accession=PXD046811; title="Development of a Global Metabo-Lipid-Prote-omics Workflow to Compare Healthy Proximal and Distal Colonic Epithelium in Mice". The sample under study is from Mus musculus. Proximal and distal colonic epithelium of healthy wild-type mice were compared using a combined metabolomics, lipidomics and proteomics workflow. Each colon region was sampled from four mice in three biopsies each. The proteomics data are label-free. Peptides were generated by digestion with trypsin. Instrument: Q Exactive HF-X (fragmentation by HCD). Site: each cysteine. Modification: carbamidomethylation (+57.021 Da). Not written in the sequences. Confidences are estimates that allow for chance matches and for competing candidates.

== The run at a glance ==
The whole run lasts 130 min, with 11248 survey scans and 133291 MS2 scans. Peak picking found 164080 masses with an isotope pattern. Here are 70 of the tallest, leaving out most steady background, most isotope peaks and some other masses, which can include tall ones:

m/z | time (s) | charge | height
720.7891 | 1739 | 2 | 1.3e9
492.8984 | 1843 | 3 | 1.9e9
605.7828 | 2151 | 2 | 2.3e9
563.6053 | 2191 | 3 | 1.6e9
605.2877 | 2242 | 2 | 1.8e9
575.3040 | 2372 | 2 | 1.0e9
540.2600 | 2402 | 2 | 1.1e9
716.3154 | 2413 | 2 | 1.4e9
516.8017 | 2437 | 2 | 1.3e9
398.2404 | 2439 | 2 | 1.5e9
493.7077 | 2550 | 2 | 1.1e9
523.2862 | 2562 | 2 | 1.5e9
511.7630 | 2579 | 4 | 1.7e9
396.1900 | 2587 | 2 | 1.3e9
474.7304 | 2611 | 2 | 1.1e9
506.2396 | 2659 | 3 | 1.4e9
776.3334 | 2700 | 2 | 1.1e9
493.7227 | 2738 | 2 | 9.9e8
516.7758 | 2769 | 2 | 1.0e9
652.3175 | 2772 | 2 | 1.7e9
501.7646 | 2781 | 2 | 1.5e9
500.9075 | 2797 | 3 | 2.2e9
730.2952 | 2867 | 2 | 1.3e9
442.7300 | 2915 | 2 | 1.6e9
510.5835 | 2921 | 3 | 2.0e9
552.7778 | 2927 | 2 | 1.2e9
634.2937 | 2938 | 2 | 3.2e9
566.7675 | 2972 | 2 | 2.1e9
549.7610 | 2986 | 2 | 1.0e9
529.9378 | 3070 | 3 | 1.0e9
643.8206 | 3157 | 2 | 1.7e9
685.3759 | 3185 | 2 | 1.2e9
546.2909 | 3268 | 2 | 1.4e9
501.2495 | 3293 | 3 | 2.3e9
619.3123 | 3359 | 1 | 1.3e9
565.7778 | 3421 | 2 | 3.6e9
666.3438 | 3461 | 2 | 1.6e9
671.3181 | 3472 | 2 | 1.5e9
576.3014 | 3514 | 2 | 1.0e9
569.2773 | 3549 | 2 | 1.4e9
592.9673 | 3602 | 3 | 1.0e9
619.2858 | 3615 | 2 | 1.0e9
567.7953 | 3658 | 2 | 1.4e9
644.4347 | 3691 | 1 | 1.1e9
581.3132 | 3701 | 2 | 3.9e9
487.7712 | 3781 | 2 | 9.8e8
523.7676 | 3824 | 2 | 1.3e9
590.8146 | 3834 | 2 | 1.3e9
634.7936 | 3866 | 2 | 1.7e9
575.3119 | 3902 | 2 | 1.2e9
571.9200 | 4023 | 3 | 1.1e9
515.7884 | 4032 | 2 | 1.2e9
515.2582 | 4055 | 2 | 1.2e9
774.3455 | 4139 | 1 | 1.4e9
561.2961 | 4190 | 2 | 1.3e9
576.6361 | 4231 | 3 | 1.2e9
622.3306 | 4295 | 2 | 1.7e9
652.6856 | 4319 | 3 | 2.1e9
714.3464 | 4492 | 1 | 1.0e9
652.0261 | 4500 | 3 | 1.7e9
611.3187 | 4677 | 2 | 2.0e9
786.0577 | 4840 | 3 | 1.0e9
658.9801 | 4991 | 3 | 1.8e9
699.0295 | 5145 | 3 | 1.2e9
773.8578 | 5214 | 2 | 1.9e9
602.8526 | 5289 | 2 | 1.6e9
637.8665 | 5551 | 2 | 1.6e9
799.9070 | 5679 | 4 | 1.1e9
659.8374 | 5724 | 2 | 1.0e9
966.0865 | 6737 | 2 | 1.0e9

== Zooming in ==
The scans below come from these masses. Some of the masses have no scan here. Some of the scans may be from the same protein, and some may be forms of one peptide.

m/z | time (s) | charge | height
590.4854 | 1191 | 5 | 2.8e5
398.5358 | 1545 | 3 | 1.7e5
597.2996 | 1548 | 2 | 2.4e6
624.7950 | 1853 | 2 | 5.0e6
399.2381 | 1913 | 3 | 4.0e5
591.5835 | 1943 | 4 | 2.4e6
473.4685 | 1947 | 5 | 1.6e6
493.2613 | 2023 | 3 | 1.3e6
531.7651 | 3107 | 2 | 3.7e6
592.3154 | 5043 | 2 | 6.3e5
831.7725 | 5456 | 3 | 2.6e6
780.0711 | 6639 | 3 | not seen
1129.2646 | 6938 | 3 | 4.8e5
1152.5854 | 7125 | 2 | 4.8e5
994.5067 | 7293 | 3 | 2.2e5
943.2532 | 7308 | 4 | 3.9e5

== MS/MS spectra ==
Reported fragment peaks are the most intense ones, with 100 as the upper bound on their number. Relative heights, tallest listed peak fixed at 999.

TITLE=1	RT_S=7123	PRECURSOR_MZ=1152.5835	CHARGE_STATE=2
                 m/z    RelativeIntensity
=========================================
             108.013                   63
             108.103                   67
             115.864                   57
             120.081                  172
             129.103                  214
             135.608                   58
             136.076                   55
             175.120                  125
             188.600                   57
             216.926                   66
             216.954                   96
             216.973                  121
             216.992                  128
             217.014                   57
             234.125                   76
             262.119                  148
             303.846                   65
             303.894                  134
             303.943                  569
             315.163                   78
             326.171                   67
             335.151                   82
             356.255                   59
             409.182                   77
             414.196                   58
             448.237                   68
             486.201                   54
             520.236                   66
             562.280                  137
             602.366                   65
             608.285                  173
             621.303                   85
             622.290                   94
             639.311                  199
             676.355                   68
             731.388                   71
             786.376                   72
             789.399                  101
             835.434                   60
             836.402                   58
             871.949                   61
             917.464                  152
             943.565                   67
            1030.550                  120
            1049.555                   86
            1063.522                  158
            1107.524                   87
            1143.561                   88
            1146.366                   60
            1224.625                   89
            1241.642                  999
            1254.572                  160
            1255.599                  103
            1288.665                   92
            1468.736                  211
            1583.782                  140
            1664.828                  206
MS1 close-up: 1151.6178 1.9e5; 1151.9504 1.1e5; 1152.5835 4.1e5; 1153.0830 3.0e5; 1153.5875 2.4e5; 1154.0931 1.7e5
Peaks accounted for: y1 175.12 | y2 335.15 | y3 448.24 | y4 562.28 | y6 789.40 | y7 917.46 | y8 1030.55 | y10 1241.64 | y13 1583.78 | b2 262.12 | b3 409.18 | b5 608.29 | b7 836.40 | b9 1063.52 | y10-NH3 1224.63 | a2 234.13 | p-H2O(2+) 1143.56 | internal-ALDN 414.20 | imm(F) 120.08
Rank 1: NFFQALDNLPNLQNLNICR
Confidence in the match: almost certain
From: Baculoviral IAP repeat-containing protein 1a (Naip1, Q9QWK5)

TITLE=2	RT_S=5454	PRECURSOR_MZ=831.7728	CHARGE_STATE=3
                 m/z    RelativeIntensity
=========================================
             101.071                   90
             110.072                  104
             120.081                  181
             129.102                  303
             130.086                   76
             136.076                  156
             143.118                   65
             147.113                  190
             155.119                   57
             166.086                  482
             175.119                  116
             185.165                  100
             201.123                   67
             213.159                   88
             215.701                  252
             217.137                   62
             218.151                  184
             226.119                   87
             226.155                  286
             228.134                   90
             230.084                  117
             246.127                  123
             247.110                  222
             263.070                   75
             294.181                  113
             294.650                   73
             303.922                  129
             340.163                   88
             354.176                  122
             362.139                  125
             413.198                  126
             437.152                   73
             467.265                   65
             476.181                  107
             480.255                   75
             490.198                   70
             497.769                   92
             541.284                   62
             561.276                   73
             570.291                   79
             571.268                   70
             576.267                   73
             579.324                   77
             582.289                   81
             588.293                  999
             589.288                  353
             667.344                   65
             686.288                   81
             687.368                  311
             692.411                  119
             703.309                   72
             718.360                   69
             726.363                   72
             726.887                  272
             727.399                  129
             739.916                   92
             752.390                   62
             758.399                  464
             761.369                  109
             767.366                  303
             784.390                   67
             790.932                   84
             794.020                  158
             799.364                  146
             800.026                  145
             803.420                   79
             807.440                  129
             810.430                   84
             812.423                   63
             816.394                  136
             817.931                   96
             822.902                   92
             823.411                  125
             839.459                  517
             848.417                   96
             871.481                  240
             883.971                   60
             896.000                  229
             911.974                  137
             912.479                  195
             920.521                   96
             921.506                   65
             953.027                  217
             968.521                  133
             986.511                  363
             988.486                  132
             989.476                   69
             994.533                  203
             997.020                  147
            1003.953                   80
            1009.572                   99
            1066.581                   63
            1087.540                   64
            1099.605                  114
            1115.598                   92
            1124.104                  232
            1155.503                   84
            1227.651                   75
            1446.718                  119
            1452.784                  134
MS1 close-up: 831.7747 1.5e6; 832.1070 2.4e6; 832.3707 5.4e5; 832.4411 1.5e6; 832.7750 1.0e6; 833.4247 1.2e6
Peaks accounted for: y1 175.12 | y4(2+) 246.13 | y5 588.29 | y5(2+) 294.65 | y6 687.37 | y7 758.40 | y8 871.48 | y9 986.51 | y10 1099.61 | y11 1227.65 | y13 1452.78 | y13(2+) 726.89 | y14(2+) 790.93 | y15(2+) 839.46 | y16(2+) 896.00 | y17(2+) 953.03 | y18(2+) 1009.57 | y19(2+) 1066.58 | y20(2+) 1124.10 | b2 247.11 | b3 362.14 | b4 476.18 | b6 703.31 | b7 816.39 | y5-NH3 571.27 | y20-NH3(2+) 1115.60 | b6-NH3 686.29 | b7-CH4SO 752.39 | b7-NH3 799.36 | internal-PQ 226.12 | internal-PK 226.16 | internal-NL 228.13 | internal-M[+15.9949]D 263.07 | internal-PQQ 354.18 | internal-PQQI 467.27 | internal-M[+15.9949]DNL 490.20 | internal-PKPQQ 579.32 | internal-PQQID 582.29 | internal-PKPQQI 692.41 | imm(Q) 101.07
Rank 1: VM[+15.9949]DNLNLPKPQQIDIAVPANMR
Confidence in the match: almost certain
From: Persulfide dioxygenase ETHE1, mitochondrial (Ethe1, Q9DCM0)

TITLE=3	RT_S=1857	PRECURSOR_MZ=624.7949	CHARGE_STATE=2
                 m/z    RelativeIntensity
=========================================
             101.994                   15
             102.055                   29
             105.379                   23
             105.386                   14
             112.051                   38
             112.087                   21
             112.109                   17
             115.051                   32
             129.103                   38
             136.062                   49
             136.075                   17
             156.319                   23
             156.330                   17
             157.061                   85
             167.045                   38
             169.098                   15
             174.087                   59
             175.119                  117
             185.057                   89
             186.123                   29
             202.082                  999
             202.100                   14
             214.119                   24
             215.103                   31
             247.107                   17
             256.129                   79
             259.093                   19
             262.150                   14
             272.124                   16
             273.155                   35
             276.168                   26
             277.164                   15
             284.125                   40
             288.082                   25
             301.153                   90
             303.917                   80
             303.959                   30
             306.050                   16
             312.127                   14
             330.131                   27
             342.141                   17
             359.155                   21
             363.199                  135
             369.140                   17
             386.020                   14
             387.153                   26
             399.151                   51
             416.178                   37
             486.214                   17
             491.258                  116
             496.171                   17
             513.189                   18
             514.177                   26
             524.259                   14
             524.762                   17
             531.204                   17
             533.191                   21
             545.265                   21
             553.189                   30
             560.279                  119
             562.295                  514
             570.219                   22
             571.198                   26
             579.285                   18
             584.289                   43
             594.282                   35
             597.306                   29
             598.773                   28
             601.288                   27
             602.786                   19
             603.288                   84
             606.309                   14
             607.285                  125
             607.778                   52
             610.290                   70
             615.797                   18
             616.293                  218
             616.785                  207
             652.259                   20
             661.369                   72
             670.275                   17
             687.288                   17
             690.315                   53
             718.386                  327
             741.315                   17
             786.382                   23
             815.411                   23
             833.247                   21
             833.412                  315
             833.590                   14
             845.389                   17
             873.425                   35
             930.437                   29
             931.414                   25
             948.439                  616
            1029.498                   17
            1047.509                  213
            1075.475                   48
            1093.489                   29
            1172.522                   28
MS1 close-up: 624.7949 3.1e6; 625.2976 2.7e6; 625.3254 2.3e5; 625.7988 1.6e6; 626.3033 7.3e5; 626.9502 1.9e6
Peaks accounted for: y1 175.12 | y2 276.17 | y3 363.20 | y4 491.26 | y5 562.30 | y6 661.37 | y7 718.39 | y8 833.41 | y9 948.44 | y10 1047.51 | y10(2+) 524.26 | b2 202.08 | b3 301.15 | b4 416.18 | b5 531.20 | y5-NH3 545.27 | y9-H2O 930.44 | y9-NH3 931.41 | y10-H2O 1029.50 | b2-NH3 185.06 | b3-NH3 284.13 | b4-NH3 399.15 | b5-NH3 514.18 | b6-H2O 570.22 | b6-NH3 571.20 | b7-NH3 670.28 | a2 174.09 | a3 273.16 | internal-NV-CO 186.12 | internal-NV 214.12 | internal-VN[+0.9840] 215.10 | internal-DGV 272.12 | internal-N[+0.9840]DG 288.08 | internal-VN[+0.9840]D 330.13 | internal-VN[+0.9840]DG 387.15 | imm(R-NH3) 112.09 | y10(2+) M+1 524.76
Rank 1: SNVN[+0.9840]DGVAQSTR
Confidence in the match: almost certain
From: Triosephosphate isomerase (Tpi1, P17751)

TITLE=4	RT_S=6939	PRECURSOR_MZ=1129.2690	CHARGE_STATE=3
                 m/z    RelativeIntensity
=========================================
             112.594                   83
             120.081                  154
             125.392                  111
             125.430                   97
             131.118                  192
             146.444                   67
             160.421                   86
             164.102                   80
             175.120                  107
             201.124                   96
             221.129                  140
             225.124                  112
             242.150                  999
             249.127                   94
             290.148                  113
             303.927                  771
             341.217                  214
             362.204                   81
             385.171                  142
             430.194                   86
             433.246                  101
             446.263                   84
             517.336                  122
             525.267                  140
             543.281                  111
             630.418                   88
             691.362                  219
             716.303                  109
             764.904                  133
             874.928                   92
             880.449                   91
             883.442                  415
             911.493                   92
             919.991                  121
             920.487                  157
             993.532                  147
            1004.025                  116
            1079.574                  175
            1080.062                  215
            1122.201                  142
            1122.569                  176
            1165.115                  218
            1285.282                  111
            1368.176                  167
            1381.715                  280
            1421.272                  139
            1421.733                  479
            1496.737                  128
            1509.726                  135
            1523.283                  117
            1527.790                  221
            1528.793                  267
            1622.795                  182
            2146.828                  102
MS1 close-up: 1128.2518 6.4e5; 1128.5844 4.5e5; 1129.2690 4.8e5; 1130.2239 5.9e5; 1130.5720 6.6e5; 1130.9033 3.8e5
Peaks accounted for: y5 517.34 | y6 630.42 | y14 1527.79 | y17(2+) 919.99 | y20(2+) 1079.57 | y27(2+) 1421.27 | b2 242.15 | b3 341.22 | b5 543.28 | y17-NH3(2+) 911.49 | b2-NH3 225.12 | b5-H2O 525.27 | p-H2O(3+) 1122.57 | internal-QVSD 430.19 | imm(F) 120.08 | y17(2+) M+1 920.49 | y14 M+1 1528.79
Rank 1: IQVSDPESTVAVAFTPTIPHCSMATLIGLSIK picked at isotope +2
Confidence in the match: highly likely
From: Cytosolic iron-sulfur assembly component 2B (Ciao2b, Q9D187)

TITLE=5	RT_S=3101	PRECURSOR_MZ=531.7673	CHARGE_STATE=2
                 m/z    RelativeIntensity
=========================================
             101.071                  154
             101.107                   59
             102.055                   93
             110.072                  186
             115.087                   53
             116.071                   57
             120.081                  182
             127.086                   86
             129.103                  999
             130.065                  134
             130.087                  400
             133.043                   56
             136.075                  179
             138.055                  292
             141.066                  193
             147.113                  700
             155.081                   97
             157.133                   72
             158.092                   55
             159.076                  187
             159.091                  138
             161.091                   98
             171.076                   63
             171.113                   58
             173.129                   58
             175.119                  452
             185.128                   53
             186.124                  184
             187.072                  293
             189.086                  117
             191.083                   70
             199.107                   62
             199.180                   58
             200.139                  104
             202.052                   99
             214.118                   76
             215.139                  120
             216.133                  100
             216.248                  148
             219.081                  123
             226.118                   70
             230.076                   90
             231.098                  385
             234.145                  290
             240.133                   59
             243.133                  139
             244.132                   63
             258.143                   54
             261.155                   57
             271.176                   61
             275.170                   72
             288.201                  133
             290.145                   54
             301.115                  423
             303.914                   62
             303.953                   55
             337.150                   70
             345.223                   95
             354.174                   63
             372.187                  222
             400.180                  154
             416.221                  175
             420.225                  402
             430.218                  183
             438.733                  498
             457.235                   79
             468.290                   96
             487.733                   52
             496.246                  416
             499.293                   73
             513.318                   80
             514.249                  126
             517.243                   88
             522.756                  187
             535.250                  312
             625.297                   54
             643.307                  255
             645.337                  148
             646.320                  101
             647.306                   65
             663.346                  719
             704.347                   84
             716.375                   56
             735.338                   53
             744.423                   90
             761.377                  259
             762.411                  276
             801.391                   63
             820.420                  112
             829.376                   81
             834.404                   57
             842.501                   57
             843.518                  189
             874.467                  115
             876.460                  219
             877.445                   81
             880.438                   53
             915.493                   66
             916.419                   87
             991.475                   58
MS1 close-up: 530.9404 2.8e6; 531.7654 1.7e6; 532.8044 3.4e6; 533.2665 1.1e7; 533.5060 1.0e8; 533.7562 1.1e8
Peaks accounted for: y1 147.11 | y2 234.15 | y3 420.23 | y4 535.25 | y5 663.35 | y6 762.41 | y7 876.46 | y7(2+) 438.73 | y8(2+) 496.25 | b2 187.07 | b3 301.12 | b4 400.18 | b6 643.31 | b8 916.42 | y1-H2O 129.10 | y1-NH3 130.09 | y2-H2O 216.13 | y4-H2O 517.24 | y5-H2O 645.34 | y5-NH3 646.32 | y7-NH3(2+) 430.22 | y8-NH3(2+) 487.73 | b6-H2O 625.30 | a2 159.08 | a4 372.19 | p-H2O(2+) 522.76 | internal-NV-CO 186.12 | internal-NV 214.12 | internal-DN 230.08 | internal-KD 244.13 | imm(K) 101.11 | imm(W) 159.09
Rank 1: ADNVKDWSK
Confidence in the match: almost certain
From: Triosephosphate isomerase (Tpi1, P17751)

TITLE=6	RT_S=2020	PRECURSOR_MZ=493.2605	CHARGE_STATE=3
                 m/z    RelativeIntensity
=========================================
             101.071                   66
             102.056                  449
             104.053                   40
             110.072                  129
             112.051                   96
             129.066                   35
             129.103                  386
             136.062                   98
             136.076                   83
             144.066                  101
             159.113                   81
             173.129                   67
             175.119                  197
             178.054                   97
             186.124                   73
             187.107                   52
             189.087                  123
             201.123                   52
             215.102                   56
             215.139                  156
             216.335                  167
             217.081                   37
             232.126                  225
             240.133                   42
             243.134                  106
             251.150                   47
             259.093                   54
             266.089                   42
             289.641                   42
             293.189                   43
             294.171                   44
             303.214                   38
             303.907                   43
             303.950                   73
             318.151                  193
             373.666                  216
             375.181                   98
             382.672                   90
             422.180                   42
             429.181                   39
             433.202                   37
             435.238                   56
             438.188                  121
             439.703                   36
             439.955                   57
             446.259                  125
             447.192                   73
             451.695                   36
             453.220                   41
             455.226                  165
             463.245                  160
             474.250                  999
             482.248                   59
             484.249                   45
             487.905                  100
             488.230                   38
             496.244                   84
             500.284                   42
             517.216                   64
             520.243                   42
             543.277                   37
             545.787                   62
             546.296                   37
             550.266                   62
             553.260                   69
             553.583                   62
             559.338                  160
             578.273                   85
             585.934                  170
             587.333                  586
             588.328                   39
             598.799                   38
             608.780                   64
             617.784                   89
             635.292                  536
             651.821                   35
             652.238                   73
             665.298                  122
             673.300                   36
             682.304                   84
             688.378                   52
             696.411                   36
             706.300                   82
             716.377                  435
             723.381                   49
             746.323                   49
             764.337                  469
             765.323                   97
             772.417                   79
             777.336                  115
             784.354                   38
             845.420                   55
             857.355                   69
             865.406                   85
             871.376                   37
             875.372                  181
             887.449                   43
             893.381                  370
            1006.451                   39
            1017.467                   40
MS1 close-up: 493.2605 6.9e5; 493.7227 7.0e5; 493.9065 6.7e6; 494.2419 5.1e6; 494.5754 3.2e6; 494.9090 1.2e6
Peaks accounted for: y3 435.24 | y4 550.27 | y5 665.30 | y7 865.41 | b2 186.12 | b5 500.28 | y1-H2O 129.10 | b7-H2O 696.41
Rank 1: GKINSITVDN[+0.9840]CKK
Confidence in the match: about even
From: Adenylyl cyclase-associated protein 1 (Cap1, P40124), if the peptide is right

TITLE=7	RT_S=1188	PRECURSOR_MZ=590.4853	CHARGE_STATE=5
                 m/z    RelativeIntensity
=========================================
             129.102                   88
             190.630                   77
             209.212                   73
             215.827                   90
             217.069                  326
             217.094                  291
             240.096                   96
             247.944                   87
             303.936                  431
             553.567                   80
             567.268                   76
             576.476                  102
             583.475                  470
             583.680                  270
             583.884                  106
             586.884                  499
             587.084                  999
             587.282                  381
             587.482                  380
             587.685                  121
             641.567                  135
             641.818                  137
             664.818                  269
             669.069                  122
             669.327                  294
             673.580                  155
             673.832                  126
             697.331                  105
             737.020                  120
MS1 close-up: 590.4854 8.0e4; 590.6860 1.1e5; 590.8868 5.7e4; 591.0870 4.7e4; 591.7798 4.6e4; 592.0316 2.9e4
Peaks accounted for: none
Rank 1: unidentified

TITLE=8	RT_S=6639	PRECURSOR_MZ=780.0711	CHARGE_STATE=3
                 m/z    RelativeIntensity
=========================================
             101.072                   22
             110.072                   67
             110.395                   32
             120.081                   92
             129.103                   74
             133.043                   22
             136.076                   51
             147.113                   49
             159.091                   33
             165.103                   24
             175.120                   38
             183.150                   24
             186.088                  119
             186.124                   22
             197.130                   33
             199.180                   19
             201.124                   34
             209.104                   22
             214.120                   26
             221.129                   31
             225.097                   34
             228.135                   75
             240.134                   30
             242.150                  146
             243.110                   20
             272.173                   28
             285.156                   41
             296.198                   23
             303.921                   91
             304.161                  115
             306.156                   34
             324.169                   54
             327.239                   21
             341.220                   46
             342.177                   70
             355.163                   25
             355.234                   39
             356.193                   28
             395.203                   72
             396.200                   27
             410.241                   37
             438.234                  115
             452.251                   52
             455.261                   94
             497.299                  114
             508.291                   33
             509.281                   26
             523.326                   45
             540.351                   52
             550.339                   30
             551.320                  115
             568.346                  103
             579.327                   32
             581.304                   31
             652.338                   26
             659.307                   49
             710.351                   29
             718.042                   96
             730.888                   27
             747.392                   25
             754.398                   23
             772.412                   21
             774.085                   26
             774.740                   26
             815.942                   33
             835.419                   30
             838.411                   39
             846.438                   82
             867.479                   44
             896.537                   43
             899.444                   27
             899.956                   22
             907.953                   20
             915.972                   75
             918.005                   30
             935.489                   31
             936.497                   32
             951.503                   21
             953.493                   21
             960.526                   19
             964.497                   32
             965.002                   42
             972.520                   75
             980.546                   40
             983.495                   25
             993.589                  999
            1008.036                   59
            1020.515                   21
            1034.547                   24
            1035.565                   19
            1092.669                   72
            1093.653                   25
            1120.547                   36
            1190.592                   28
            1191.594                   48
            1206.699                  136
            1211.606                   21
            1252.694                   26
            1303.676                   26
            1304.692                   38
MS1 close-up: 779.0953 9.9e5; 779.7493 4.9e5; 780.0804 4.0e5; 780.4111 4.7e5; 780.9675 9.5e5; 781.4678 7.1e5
Peaks accounted for: none
Rank 1: unidentified

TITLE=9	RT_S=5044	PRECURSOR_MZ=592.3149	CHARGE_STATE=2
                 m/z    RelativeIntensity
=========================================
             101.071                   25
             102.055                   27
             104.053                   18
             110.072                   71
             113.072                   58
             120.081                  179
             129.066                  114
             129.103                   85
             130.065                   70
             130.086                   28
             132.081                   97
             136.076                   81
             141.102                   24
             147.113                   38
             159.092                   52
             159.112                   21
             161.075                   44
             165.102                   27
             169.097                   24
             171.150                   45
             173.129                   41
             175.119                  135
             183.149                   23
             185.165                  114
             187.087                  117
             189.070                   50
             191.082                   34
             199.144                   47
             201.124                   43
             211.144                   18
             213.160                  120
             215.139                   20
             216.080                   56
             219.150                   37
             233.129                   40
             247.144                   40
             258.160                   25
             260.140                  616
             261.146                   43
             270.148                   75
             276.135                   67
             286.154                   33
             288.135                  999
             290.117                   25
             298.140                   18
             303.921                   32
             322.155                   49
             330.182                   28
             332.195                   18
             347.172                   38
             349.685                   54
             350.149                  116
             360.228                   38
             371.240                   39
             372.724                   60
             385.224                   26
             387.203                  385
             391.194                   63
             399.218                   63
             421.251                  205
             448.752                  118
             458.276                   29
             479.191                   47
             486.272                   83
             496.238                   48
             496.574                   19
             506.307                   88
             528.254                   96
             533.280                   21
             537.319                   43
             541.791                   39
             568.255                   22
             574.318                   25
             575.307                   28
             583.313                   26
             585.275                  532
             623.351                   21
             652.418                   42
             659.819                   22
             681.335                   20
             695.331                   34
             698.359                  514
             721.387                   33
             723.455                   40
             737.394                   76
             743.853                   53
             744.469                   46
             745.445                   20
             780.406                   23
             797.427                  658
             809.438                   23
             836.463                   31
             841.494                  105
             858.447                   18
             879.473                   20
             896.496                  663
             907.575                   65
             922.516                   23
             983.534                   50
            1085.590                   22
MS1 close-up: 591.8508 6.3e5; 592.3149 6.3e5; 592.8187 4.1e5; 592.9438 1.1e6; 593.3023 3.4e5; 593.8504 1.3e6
Peaks accounted for: y1 175.12 | y3 391.19 | y4 528.25 | y5 585.28 | y6 698.36 | y6(2+) 349.69 | y7 797.43 | y7(2+) 399.22 | y8 896.50 | y8(2+) 448.75 | y9(2+) 541.79 | b2 288.14 | b3 387.20 | b4 486.27 | y2-H2O 286.15 | y6-NH3 681.34 | y7-NH3 780.41 | y8-NH3 879.47 | y9-NH3(2+) 533.28 | a2 260.14 | a4 458.28 | p-H2O(2+) 583.31 | internal-VV-CO 171.15 | internal-VL-CO 185.17 | internal-VV 199.14 | internal-VL 213.16 | internal-WVV 385.22 | imm(E) 102.06 | imm(H) 110.07 | imm(W) 159.09
Rank 1: TWVVLGHSER
Confidence in the match: almost certain
From: Triosephosphate isomerase (Tpi1, P17751)

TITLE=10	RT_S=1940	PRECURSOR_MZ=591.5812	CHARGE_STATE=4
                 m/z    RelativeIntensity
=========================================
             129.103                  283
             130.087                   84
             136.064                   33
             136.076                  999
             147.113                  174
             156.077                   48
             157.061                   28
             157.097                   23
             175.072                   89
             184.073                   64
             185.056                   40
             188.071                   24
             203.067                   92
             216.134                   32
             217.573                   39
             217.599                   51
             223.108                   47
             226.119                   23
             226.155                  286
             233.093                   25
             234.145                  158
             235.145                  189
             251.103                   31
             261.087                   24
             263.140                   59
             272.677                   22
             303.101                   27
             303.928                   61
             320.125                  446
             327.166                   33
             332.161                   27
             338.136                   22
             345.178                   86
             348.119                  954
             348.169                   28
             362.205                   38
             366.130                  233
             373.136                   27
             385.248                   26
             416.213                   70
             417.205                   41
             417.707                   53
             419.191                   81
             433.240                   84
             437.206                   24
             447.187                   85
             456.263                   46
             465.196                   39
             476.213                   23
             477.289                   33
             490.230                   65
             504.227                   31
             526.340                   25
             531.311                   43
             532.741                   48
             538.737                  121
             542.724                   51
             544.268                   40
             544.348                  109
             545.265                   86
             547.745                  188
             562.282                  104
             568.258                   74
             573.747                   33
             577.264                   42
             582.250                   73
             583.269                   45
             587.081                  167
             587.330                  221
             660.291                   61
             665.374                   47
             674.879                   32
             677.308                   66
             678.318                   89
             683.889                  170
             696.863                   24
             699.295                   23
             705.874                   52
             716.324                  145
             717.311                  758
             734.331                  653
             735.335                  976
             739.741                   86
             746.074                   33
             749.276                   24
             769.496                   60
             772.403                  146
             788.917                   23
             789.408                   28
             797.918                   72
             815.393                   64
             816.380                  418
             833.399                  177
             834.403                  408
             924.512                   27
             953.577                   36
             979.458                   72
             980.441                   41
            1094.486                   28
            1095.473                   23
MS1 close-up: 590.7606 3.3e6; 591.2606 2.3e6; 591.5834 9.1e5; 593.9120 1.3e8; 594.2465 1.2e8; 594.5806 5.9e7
Peaks accounted for: y1 147.11 | y5 544.35 | y5(2+) 272.68 | y7 769.50 | y7(2+) 385.25 | y9 953.58 | y9(2+) 477.29 | y13(2+) 683.89 | y13(3+) 456.26 | y15(3+) 531.31 | y19(3+) 665.37 | b8 772.40 | b14(2+) 705.87 | b16(2+) 797.92 | b22(3+) 739.74 | y1-H2O 129.10 | y1-NH3 130.09 | y5-H2O 526.34 | y13-H2O(2+) 674.88 | b14-H2O(2+) 696.86 | b16-H2O(2+) 788.92 | b16-NH3(2+) 789.41 | p-H2O(4+) 587.08 | p-NH3(4+) 587.33
Rank 1: SGPKPFSAPKPQTSPSPKPATKK
Confidence in the match: highly likely
From: Adenylyl cyclase-associated protein 1 (Cap1, P40124)

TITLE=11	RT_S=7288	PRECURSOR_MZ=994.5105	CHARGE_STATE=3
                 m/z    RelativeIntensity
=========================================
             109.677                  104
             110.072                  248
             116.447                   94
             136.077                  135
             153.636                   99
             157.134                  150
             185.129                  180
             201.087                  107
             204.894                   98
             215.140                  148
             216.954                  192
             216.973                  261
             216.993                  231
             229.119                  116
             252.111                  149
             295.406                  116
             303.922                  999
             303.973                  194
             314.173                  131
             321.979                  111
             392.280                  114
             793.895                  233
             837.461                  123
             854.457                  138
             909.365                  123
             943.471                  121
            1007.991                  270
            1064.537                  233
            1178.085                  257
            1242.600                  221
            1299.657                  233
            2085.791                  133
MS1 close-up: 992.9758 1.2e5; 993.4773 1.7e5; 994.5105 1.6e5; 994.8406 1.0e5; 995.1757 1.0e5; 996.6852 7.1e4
Peaks accounted for: y15(2+) 793.90 | y18(2+) 943.47 | y19(2+) 1007.99 | y20(2+) 1064.54 | y22(2+) 1178.09 | y23(2+) 1242.60 | b2 185.13 | b3 314.17 | b8 854.46 | a2 157.13
Rank 1: ALEALEQVLEEAVRPGADSAAFQGPWAR
Confidence in the match: highly likely
From: Dynein axonemal assembly factor 5 (Dnaaf5, B9EJR8)

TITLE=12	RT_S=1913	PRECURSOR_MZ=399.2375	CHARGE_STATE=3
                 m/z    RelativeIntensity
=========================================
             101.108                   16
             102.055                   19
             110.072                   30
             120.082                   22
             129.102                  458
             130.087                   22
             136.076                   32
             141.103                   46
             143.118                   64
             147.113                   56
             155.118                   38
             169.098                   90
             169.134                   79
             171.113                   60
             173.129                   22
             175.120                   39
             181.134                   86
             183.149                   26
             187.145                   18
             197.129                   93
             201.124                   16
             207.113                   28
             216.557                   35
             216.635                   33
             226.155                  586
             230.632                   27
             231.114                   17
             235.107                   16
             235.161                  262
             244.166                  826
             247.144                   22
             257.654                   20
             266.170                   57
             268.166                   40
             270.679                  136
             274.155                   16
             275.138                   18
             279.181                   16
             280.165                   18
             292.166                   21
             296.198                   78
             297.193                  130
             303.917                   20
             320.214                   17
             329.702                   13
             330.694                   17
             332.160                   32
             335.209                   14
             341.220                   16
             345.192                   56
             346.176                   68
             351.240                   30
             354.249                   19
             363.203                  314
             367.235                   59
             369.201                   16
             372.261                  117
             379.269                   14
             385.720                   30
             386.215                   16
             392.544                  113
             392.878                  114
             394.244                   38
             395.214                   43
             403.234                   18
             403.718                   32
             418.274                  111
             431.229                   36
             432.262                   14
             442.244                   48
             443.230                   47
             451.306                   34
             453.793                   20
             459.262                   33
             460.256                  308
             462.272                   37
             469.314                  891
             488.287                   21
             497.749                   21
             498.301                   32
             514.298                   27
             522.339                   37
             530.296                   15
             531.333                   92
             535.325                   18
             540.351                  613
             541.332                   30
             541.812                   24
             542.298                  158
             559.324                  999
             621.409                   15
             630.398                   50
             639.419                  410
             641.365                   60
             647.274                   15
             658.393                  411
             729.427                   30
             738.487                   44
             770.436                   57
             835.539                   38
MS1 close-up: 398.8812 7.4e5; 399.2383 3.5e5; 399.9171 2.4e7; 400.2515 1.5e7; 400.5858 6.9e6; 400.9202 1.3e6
Peaks accounted for: y1 175.12 | y6 770.44 | y6(2+) 385.72 | y8(2+) 498.30 | y9(2+) 541.81 | b2 201.12 | b3-H2O 280.17 | a2 173.13 | imm(K) 101.11
Rank 1: LSPKPCKIPR
Confidence in the match: more likely than not
From: Baculoviral IAP repeat-containing protein 1a (Naip1, Q9QWK5), if the peptide is right

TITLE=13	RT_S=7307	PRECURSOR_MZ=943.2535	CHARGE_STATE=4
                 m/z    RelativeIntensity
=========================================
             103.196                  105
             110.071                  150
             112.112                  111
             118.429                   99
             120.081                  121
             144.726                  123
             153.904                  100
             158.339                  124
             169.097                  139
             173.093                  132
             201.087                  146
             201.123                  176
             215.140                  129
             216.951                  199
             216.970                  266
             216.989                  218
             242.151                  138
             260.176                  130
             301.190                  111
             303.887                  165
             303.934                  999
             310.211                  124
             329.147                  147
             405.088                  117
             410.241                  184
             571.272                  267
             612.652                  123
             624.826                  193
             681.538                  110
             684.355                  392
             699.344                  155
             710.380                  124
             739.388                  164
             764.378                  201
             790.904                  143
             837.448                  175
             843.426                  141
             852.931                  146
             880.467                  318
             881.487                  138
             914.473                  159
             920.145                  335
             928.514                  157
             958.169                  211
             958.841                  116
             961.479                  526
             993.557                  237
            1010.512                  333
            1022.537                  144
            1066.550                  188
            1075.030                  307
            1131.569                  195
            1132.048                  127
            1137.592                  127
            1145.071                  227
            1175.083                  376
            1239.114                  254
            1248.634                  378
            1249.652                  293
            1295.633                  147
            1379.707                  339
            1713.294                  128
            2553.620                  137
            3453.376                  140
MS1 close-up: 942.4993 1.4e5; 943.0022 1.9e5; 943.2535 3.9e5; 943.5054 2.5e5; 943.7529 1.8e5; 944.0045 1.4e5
Peaks accounted for: y10 1248.63 | y10(2+) 624.83 | y14(2+) 852.93 | y17(2+) 1010.51 | y18(2+) 1075.03 | y19(2+) 1131.57 | y20(2+) 1175.08 | y21(2+) 1239.11 | y24(2+) 1379.71 | y24(3+) 920.15 | b2 201.09 | b3 329.15 | b5 571.27 | b6 684.36 | b8-H2O 880.47 | b9-H2O 993.56 | a2 173.09 | internal-PALQ 410.24 | imm(H) 110.07 | imm(F) 120.08
Rank 1: AEQELLLTLPALQSLEVSETNQLPDQLFHNLHK picked at isotope +1
Confidence in the match: highly likely
From: Baculoviral IAP repeat-containing protein 1a (Naip1, Q9QWK5) (or a close relative)

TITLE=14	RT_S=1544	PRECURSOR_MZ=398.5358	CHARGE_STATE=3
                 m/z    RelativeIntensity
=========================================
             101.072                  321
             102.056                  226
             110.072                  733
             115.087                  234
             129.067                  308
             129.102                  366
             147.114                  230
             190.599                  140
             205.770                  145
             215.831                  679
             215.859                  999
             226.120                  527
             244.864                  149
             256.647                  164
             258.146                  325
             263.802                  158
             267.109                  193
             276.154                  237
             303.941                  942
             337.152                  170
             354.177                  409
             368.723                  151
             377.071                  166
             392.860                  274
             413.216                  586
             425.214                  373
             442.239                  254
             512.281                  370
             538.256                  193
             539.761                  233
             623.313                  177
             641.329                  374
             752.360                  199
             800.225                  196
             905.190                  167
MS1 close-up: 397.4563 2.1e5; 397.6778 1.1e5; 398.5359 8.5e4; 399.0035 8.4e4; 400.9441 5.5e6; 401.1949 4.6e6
Peaks accounted for: y1 147.11 | y2 276.15 | y3 413.22 | y4 512.28 | y4(2+) 256.65 | y5 641.33 | b2 226.12 | b3 354.18 | b4 425.21 | y1-H2O 129.10 | y2-H2O 258.15 | y5-H2O 623.31 | y6-NH3 752.36 | y9-H2O(2+) 539.76 | b3-NH3 337.15 | p-NH3(3+) 392.86 | internal-HE 267.11 | imm(Q) 101.07 | imm(E) 102.06 | imm(H) 110.07
Rank 1: PQQAQEVHEK
Confidence in the match: almost certain
From: Triosephosphate isomerase (Tpi1, P17751)

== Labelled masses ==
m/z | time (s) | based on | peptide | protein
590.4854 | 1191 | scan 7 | unknown | -
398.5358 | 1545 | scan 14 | PQQAQEVHEK | Tpi1
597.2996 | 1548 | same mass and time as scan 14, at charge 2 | PQQAQEVHEK | Tpi1
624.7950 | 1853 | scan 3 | SNVN[+0.9840]DGVAQSTR | Tpi1
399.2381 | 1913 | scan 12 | LSPKPCKIPR (uncertain) | Naip1, if the peptide is right
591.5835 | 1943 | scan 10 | SGPKPFSAPKPQTSPSPKPATKK | Cap1
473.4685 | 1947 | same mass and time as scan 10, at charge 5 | SGPKPFSAPKPQTSPSPKPATKK | Cap1
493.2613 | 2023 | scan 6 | GKINSITVDN[+0.9840]CKK (uncertain) | Cap1, if the peptide is right
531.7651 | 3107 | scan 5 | ADNVKDWSK | Tpi1
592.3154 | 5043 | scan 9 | TWVVLGHSER | Tpi1
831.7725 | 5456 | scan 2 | VM[+15.9949]DNLNLPKPQQIDIAVPANMR | Ethe1
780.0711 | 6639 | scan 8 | unknown | -
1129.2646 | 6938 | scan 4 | IQVSDPESTVAVAFTPTIPHCSMATLIGLSIK picked at isotope +2 | Ciao2b
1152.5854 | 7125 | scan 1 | NFFQALDNLPNLQNLNICR | Naip1
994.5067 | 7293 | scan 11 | ALEALEQVLEEAVRPGADSAAFQGPWAR | Dnaaf5
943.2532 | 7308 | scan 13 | AEQELLLTLPALQSLEVSETNQLPDQLFHNLHK picked at isotope +1 | Naip1 (or a close relative)

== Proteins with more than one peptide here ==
- Scans 1 and 13: 2 peptides of Baculoviral IAP repeat-containing protein 1a (Naip1, Q9QWK5). These scans cover residues 1068-1100 and 1312-1330 of its 1403 residues. 1 of the peptides could also come from a close relative. Scan 12 may belong here too.
- Scans 3, 5, 9 and 14: 4 peptides of Triosephosphate isomerase (Tpi1, P17751). These scans cover residues 90-99, 152-160, 179-188 and 195-206 of its 249 residues.